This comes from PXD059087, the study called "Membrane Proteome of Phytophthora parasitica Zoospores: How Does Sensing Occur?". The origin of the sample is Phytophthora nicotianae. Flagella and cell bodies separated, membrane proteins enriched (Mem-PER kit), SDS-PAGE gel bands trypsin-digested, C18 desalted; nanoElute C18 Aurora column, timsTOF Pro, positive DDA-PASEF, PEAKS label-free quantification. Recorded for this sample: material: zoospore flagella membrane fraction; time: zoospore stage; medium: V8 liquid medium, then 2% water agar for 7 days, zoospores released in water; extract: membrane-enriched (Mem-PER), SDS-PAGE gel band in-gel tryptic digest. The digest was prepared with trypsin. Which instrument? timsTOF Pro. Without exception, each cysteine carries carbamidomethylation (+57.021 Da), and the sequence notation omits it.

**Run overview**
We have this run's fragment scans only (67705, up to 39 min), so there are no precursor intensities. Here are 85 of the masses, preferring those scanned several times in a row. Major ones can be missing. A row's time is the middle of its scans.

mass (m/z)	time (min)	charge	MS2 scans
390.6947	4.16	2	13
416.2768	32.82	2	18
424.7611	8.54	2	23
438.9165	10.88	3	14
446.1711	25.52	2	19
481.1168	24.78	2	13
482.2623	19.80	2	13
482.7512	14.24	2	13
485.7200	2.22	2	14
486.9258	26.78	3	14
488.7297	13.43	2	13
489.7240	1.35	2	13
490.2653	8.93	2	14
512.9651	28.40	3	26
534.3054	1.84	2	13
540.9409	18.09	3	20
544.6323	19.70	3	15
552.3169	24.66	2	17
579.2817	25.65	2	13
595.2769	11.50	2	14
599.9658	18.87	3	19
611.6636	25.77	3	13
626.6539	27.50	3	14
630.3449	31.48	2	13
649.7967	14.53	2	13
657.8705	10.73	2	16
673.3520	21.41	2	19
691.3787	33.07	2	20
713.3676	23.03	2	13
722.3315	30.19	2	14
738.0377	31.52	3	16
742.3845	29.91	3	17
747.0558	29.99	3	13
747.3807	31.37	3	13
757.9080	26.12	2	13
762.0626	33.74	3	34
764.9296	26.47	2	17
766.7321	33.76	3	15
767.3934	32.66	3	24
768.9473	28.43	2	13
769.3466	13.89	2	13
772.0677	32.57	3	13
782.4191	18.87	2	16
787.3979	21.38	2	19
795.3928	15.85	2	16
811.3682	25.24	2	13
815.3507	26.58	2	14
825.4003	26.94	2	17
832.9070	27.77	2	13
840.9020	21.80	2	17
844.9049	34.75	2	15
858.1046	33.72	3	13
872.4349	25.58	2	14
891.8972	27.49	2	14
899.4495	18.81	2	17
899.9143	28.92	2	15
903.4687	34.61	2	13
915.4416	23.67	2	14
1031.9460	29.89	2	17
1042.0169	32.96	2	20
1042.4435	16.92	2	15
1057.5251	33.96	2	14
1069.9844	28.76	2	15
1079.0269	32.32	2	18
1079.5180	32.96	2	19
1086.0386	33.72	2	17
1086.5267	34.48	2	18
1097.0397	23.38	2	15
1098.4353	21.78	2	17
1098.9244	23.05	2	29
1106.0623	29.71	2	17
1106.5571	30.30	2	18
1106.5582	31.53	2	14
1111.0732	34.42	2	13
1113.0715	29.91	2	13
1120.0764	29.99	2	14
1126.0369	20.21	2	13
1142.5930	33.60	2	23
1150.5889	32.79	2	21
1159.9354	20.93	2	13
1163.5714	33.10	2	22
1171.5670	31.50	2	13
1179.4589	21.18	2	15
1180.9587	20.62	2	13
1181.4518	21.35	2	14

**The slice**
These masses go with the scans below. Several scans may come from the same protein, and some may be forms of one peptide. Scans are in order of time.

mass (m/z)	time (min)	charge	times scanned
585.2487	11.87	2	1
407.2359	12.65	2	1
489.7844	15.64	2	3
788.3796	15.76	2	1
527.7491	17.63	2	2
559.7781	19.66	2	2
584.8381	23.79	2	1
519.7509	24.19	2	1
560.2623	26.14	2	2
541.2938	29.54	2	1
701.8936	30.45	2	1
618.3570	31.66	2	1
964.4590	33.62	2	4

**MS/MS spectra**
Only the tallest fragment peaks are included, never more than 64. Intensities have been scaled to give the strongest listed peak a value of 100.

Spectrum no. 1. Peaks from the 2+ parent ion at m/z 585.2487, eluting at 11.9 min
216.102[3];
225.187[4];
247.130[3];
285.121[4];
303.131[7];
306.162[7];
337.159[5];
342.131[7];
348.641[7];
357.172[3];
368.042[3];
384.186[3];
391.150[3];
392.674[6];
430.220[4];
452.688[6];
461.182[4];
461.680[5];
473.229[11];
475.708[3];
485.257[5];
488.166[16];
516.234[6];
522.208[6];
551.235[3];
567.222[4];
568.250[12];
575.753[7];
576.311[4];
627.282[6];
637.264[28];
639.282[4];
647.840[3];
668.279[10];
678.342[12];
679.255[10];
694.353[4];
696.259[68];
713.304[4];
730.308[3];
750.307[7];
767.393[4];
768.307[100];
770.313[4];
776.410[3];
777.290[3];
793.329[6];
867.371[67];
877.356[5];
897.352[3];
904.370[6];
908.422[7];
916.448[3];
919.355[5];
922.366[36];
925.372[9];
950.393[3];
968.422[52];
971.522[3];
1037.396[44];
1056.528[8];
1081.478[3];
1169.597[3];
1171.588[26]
Interpreted peaks: y2 +MR (306.162); y5 +SED (637.264); y6 +M (768.307); y7 +V (867.371); y8 +T (968.422); b3 +SNT (303.131); y8-H2O(2+) (475.708); b3-H2O (285.121); b4-H2O (384.186)
Peptide: SNTVMSEDMR
Probability correct: 0.99

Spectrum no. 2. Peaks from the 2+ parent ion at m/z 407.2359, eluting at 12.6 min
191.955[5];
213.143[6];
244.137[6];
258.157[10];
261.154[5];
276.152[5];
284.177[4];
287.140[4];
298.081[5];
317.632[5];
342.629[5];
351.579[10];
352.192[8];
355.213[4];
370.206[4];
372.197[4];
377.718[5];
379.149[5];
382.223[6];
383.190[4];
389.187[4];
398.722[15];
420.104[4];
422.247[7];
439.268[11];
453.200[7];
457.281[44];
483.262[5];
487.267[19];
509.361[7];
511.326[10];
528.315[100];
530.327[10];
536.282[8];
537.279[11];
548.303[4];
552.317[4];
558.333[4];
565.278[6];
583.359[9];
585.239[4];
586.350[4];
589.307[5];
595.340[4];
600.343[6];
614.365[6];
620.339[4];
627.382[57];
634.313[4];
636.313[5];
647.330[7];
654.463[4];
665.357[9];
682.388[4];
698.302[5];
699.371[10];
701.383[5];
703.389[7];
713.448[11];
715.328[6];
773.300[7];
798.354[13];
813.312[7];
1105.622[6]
Interpreted peaks: y2 +NK (261.154); y4 +PV (457.281); y5 +A (528.315); y6 +V (627.382); y4-H2O (439.268); a2 (258.157); prec-NH3(2+) (398.722)
Peptide: WVAPVNK
Probability correct: 0.95

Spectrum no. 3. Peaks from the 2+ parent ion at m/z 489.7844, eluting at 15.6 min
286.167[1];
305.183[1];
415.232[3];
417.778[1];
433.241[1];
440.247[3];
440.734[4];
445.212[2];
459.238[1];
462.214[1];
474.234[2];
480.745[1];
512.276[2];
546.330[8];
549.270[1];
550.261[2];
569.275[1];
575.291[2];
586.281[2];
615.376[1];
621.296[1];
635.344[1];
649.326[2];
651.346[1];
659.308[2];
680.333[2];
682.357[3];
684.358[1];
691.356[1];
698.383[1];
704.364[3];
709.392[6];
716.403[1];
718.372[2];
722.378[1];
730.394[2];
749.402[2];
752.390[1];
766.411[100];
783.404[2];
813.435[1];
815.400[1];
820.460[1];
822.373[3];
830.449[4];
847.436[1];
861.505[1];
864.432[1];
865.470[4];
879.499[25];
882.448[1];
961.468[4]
Interpreted peaks: y3 +SAK (305.183); y6 +YIQ (709.392); y7 +G (766.411); y8 +L (879.499); y8(2+) (440.247); b4 (433.241); b5 +I (546.330); b4-H2O (415.232)
Peptide: VLGYIQSAK
Probability correct: 0.99

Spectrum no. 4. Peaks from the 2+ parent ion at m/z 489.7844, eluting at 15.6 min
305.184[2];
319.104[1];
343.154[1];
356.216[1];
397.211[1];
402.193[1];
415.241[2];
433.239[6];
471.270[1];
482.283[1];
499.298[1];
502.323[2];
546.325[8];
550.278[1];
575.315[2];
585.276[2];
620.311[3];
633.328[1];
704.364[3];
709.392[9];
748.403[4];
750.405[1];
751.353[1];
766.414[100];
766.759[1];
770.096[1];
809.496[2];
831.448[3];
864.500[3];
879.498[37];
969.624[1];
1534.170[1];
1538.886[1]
Same precursor as scan 3 and at about the same time. Shared peaks include that scan's y3, y6, y7 and y8.
Interpreted peaks: y3 +SAK (305.184); y6 +YIQ (709.392); y7 +G (766.414); y8 +L (879.498); y7-H2O (748.403); b4-H2O (415.241)
Peptide: VLGYIQSAK
Probability correct: 0.99

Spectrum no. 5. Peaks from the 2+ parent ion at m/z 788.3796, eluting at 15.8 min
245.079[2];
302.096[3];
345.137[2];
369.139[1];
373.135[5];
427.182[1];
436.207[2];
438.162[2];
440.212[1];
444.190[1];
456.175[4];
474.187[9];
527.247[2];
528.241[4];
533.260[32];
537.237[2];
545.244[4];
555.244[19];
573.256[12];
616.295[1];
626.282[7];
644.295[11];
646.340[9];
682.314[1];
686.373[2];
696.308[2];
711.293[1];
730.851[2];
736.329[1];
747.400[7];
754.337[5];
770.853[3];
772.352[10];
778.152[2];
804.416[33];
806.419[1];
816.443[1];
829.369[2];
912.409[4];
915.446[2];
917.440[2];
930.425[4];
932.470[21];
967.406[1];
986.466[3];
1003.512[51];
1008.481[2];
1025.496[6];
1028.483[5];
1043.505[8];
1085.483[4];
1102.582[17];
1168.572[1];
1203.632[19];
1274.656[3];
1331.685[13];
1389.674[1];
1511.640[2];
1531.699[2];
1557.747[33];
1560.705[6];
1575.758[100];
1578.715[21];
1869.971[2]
Interpreted peaks: y4 (436.207); y5 +P (533.260); y6 +L (646.340); y7 +T (747.400); y8 +G (804.416); y9 +Q (932.470); y10 +A (1003.512); y11 +V (1102.582); y12 +T (1203.632); y13 +A (1274.656); y14 +G (1331.685); b2 +DE (245.079); b3 +G (302.096); b4 +A (373.135); b5 +T (474.187); b6 +V (573.256); b7 +A (644.295); b8 +Q (772.352); b9 +G (829.369); b10 +T (930.425); b11 +L (1043.505); y9-NH3 (915.446); b5-H2O (456.175); b6-H2O (555.244); b7-H2O (626.282); b8-H2O (754.337); b10-H2O (912.409); b11-H2O (1025.496); a7 (616.295); prec (1575.758)
Peptide: DEGATVAQGTLPSSDK
Probability correct: 0.99

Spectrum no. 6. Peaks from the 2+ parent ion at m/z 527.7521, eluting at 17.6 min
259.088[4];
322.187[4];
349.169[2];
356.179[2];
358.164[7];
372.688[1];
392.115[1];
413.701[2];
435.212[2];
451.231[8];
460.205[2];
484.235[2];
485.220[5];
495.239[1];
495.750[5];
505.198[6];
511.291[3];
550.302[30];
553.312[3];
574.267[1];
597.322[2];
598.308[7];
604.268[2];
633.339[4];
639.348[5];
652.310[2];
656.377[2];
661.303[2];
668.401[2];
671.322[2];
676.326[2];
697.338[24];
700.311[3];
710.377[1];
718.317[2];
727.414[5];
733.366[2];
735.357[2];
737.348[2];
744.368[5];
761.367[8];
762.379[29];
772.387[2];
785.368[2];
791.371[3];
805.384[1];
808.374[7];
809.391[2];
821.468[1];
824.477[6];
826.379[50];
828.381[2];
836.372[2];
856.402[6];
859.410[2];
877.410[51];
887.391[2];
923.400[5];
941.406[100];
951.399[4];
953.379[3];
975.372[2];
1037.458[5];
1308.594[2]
Interpreted peaks: y2 +FR (322.187); y3 +E (451.231); y4 +V (550.302); y5 +M[+15.9949] (697.338); y5(2+) (349.169); y6 +E (826.379); y7 +D (941.406); b3 +IDE (358.164); b4 +M[+15.9949] (505.198); b5 +V (604.268); y5-CH4SO (633.339); y6-CH4SO (762.379); y6-H2O (808.374); y7-CH4SO (877.410); y7-H2O (923.400); prec-CH4SO(2+) (495.750); internal DEM[+15.9949] (392.115)
Peptide: IDEM[+15.9949]VEFR
Probability correct: 0.99

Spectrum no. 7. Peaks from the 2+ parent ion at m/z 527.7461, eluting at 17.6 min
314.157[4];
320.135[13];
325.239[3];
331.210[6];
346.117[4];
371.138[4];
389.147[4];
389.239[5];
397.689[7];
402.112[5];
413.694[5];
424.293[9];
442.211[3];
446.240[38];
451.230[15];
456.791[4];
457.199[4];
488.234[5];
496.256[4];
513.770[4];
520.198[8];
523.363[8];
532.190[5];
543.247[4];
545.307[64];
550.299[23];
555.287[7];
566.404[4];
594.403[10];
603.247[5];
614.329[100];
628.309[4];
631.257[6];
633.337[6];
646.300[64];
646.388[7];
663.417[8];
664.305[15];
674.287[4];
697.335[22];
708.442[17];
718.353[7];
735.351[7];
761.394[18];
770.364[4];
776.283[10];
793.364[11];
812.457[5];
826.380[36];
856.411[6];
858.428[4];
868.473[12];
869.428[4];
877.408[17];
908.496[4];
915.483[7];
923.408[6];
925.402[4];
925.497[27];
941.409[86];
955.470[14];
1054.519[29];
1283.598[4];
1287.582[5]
Same precursor as scan 6 and at about the same time. The peaks in common include that scan's y3, y4, y5, y6 and y7.
Interpreted peaks: y3 +EFR (451.230); y4 +V (550.299); y5 +M[+15.9949] (697.335); y6 +E (826.380); y6(2+) (413.694); y7 +D (941.409); y5-CH4SO (633.337); y7-CH4SO (877.408); y7-H2O (923.408)
Peptide: IDEM[+15.9949]VEFR
Probability correct: 0.99

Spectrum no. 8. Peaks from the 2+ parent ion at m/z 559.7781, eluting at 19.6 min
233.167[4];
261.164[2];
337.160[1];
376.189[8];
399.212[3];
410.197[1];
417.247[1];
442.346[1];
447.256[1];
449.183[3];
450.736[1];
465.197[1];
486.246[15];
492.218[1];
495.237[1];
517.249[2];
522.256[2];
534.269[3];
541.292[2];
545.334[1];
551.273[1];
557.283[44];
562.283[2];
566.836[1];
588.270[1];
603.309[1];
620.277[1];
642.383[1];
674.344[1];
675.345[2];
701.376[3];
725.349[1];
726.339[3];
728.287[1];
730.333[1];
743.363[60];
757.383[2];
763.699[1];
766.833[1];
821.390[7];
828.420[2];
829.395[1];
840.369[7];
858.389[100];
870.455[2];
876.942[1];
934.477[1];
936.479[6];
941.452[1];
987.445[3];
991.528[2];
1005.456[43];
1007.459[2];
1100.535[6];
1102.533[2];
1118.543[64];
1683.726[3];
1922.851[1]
Interpreted peaks: y3 +HSR (399.212); y4 +S (486.246); y5 +A (557.283); y6 +W (743.363); y7 +D (858.389); y8 +F (1005.456); b2 +LF (261.164); b3 +D (376.189); y6-H2O (725.349); y6-NH3 (726.339); y8-H2O (987.445); a2 (233.167); prec (1118.543); internal FDW (449.183)
Peptide: LFDWASHSR
Probability correct: 0.99

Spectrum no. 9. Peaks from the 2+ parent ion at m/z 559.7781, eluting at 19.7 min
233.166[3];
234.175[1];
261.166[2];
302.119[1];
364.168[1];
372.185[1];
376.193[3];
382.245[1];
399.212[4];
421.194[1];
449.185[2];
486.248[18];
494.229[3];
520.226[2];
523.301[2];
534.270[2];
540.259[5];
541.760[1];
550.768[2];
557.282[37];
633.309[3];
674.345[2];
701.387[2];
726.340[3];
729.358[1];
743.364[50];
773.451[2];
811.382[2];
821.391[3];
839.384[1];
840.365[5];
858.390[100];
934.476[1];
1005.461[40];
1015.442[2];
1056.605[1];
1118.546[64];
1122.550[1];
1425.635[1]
Same precursor as scan 8 and at about the same time. Shared peaks include scan 8's b2, b3, y3, y4, y5, y6, y7 and y8.
Interpreted peaks: y3 +HSR (399.212); y4 +S (486.248); y5 +A (557.282); y6 +W (743.364); y6(2+) (372.185); y7 +D (858.390); y8 +F (1005.461); b2 +LF (261.166); b3 +D (376.193); b5 +WA (633.309); y5-NH3 (540.259); y6-NH3 (726.340); y8-H2O(2+) (494.229); b7-H2O (839.384); a2 (233.166); prec-H2O(2+) (550.768); prec (1118.546); internal FDW (449.185); internal FDWA (520.226)
Peptide: LFDWASHSR
Probability correct: 0.99

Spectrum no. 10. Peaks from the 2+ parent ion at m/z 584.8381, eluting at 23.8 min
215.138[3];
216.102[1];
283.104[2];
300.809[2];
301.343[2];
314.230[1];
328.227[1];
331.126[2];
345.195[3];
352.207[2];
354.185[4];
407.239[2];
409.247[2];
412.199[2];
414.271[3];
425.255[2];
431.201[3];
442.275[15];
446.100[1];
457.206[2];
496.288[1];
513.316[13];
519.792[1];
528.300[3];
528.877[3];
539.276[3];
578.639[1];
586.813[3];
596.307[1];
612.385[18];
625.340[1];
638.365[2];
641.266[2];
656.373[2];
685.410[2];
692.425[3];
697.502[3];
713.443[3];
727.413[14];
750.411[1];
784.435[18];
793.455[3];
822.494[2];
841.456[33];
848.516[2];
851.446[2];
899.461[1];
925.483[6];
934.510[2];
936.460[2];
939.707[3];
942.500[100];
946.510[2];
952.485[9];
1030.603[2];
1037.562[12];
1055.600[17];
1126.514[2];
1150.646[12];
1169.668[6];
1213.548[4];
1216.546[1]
Interpreted peaks: y4 (442.275); y5 +A (513.316); y6 +V (612.385); y8 +GD (784.435); y9 +G (841.456); y10 +T (942.500); y11 +L (1055.600); y11(2+) (528.300); b3 +ILT (328.227); b7 (656.373); b8 +A (727.413); y4-NH3 (425.255); y5-NH3 (496.288); y10-NH3 (925.483); y11-H2O (1037.562); y11-NH3(2+) (519.792); b6-H2O (539.276); internal LT (215.138); internal TGGD (331.126)
Peptide: ILTGGDVAPLGR
Probability correct: 0.99

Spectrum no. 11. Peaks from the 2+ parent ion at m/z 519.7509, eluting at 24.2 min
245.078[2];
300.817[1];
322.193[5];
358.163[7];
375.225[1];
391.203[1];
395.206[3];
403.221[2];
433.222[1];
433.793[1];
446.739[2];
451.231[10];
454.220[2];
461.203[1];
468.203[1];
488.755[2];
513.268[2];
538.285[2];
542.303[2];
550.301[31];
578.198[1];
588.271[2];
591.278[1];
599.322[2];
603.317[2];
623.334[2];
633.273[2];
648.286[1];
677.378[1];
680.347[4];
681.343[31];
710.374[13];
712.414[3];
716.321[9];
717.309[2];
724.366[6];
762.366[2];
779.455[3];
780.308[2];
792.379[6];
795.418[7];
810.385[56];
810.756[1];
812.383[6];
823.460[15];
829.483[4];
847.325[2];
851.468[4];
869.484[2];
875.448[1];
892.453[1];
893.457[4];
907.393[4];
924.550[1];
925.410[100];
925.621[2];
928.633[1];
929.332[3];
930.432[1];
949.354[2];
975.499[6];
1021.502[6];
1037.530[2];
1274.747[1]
Relative to scan 7, this peptide measures about 15.99 Da lighter. The peaks in common include that scan's y3 and y4. Shifted by that mass: scan 7's y5 to 681.343, y6 to 810.385, y7 to 925.410.
Interpreted peaks: y2 +FR (322.193); y3 +E (451.231); y4 +V (550.301); y5 +M (681.343); y6 +E (810.385); y7 +D (925.410); b3 +IDE (358.163); b5 +MV (588.271); b6 +E (717.309); y3-H2O (433.222); y6-H2O (792.379); y7-H2O (907.393); internal DE (245.078)
Peptide: IDEMVEFR
Probability correct: 0.99

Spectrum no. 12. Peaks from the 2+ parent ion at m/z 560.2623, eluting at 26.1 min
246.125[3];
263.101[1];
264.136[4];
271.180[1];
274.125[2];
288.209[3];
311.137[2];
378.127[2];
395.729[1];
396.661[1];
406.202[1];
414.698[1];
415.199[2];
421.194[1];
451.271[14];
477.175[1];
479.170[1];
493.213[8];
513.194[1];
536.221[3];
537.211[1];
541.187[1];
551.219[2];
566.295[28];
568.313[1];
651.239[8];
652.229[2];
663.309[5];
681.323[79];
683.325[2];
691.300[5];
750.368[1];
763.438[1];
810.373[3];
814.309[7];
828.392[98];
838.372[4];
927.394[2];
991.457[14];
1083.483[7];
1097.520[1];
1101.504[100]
Interpreted peaks: y3 +YIR (451.271); y4 +D (566.295); y5 +D (681.323); y6 +F (828.392); y6(2+) (414.698); y7 +Y (991.457); y2-NH3 (271.180); y5-H2O (663.309); b4-H2O (536.221); b5-H2O (651.239); b5-NH3 (652.229); b6-H2O (814.309); b7-H2O (927.394); a2 (264.136)
Peptide: QYFDDYIR
Probability correct: 0.99

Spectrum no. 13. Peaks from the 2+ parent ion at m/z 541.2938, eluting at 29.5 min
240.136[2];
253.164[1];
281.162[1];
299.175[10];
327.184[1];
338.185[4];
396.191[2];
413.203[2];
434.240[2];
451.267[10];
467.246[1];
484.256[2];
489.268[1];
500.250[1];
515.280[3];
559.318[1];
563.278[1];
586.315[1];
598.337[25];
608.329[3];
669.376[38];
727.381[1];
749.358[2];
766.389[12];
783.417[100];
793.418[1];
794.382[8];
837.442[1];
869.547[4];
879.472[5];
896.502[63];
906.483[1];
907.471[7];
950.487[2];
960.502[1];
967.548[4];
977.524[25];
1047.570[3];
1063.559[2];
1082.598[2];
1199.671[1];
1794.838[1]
Interpreted peaks: y2 +YR (338.185); y3 +L (451.267); y4 +F (598.337); y5 +A (669.376); y6 +N (783.417); y7 +L (896.502); y8 +A (967.548); b3 +NAL (299.175); b5 +NA (484.256); b8 +FLY (907.471); y3-NH3 (434.240); y6-NH3 (766.389); y7-NH3 (879.472); b3-H2O (281.162); b4-NH3 (396.191); b7-NH3 (727.381)
Peptide: NALNAFLYR
Probability correct: 0.99

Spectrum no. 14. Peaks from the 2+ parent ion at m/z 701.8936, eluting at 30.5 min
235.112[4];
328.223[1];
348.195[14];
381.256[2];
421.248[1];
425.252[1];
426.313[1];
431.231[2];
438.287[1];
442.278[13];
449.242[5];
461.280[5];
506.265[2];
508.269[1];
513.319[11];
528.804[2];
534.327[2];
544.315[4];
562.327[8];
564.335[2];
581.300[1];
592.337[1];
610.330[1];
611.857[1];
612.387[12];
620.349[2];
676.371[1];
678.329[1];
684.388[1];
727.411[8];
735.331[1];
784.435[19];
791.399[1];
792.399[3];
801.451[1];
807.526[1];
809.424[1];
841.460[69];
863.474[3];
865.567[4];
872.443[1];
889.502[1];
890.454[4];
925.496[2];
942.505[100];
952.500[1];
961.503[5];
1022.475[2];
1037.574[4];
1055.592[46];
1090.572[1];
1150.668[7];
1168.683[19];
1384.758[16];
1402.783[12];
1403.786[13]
Relative to scan 10, this peptide measures about 234.11 Da heavier. Shared peaks include that scan's y4, y5, y6, y8, y9, y10 and y11. Moved by the same mass: scan 10's b3 to 562.327 (b5 here), b8 to 961.503 (b10 here).
Interpreted peaks: y4 (442.278); y5 +A (513.319); y6 +V (612.387); y7 +D (727.411); y8 +G (784.435); y9 +G (841.460); y10 +T (942.505); y11 +L (1055.592); y12 +I (1168.683); b2 +YA (235.112); b3 +I (348.195); b4 +L (461.280); b5 +T (562.327); b7 +GG (676.371); b8 +D (791.399); b10 +VA (961.503); y4-NH3 (425.252); y11-H2O (1037.574); y12-H2O (1150.668); b5-H2O (544.315); prec (1402.783); internal ILT (328.223); prec iso1 (1403.786)
Peptide: YAILTGGDVAPLGR
Probability correct: 0.99

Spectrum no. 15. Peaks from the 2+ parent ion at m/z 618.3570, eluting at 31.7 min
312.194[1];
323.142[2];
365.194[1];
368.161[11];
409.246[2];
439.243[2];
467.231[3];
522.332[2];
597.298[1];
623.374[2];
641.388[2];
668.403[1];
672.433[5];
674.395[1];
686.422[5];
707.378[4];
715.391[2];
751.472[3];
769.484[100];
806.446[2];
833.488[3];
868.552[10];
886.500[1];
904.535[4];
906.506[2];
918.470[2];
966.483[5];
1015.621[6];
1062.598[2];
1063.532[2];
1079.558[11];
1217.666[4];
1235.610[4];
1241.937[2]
Interpreted peaks: y6 (672.433); y7 +P (769.484); y8 +V (868.552); y9 +F (1015.621); b3 +GYF (368.161); b4 +V (467.231); y7-H2O (751.472); internal PTI (312.194); internal PPTI (409.246); internal PPTII (522.332); internal PPTIIT (623.374)
Peptide: GYFVPPTIITK
Probability correct: 0.90

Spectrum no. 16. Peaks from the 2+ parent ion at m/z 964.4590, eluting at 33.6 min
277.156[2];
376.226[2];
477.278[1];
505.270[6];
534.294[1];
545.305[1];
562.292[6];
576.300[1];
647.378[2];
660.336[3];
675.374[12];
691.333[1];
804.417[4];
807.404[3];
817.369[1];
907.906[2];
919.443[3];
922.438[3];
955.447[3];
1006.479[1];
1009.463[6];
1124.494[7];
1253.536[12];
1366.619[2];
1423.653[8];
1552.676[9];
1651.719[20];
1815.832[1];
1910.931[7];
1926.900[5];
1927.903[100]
Interpreted peaks: y5 (545.305); y6 +D (660.336); y7 +F (807.404); y8 +D (922.438); y9 +S (1009.463); y10 +D (1124.494); y11 +E (1253.536); y12 +I (1366.619); y13 +G (1423.653); y14 +E (1552.676); y16(2+) +YV (907.906); b2 +IY (277.156); b3 +V (376.226); b4 +E (505.270); b5 +G (562.292); b6 +I (675.374); b7 +E (804.417); b8 +D (919.443); b9 +S (1006.479); y15-H2O(2+) (817.369); a5 (534.294); a6 (647.378); prec-H2O(2+) (955.447); prec (1927.903)
Peptide: IYVEGIEDSDFDDLAAR
Probability correct: 0.99

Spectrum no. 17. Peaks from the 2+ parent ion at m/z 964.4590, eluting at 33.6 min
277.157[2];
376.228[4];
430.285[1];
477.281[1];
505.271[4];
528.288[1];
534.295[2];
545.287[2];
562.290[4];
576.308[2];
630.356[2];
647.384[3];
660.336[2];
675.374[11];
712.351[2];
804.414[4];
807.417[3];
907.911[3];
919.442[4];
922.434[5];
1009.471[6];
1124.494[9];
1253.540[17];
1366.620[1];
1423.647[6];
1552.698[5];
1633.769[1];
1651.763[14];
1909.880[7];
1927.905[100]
The same precursor as scan 16 and at about the same time. Recurring here: scan 16's y8, y9, y10, y11, y12, y13, y14 and y16(2+).
Interpreted peaks: y4 (430.285); y6 +DD (660.336); y7 +F (807.417); y8 +D (922.434); y9 +S (1009.471); y10 +D (1124.494); y11 +E (1253.540); y12 +I (1366.620); y13 +G (1423.647); y14 +E (1552.698); y15 +V (1651.763); y16(2+) +Y (907.911); b2 +IY (277.157); b3 +V (376.228); b4 +E (505.271); b5 +G (562.290); b6 +I (675.374); b7 +E (804.414); b8 +D (919.442); y5-NH3 (528.288); y15-H2O (1633.769); a5 (534.295); a6 (647.384); prec (1927.905)
Peptide: IYVEGIEDSDFDDLAAR
Probability correct: 0.99

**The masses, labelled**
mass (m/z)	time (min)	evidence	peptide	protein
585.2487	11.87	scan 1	SNTVMSEDMR	ATPase family AAA domain-containing protein 3-A (W2MJP0)
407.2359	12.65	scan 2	WVAPVNK	Betaine aldehyde dehydrogenase 2 (A0A0W8CEF5)
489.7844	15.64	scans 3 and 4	VLGYIQSAK	Betaine aldehyde dehydrogenase 2 (A0A0W8CEF5)
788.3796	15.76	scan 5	DEGATVAQGTLPSSDK	Betaine aldehyde dehydrogenase 2 (A0A0W8CEF5)
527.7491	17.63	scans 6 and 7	IDEM[+15.9949]VEFR	ATPase family AAA domain-containing protein 3-A (W2MJP0)
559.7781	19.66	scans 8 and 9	LFDWASHSR	ATPase family AAA domain-containing protein 3-A (W2MJP0)
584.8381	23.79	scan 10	ILTGGDVAPLGR	ATPase family AAA domain-containing protein 3-A (W2MJP0)
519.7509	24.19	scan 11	IDEMVEFR	ATPase family AAA domain-containing protein 3-A (W2MJP0)
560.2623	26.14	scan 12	QYFDDYIR	ATPase family AAA domain-containing protein 3-A (W2MJP0)
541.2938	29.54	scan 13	NALNAFLYR	ATPase family AAA domain-containing protein 3-A (W2MJP0)
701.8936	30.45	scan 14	YAILTGGDVAPLGR	ATPase family AAA domain-containing protein 3-A (W2MJP0)
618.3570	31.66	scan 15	GYFVPPTIITK	Betaine aldehyde dehydrogenase 2 (A0A0W8CEF5)
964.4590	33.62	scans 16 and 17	IYVEGIEDSDFDDLAAR	ATPase family AAA domain-containing protein 3-A (W2MJP0)

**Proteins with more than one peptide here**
- Scans 1, 6, 7, 8, 9, 10, 11, 12, 13, 14, 16 and 17: 8 peptides of ATPase family AAA domain-containing protein 3-A (AM587_10011843, W2MJP0). These scans cover residues 368-381, 390-398, 416-434, 462-469, 482-489 and 499-515 of its 584 residues.
- Scans 2, 3, 4, 5 and 15: 4 peptides of Betaine aldehyde dehydrogenase 2 (AM587_10001231, A0A0W8CEF5). These scans cover residues 433-439 and 757-792 of its 910 residues.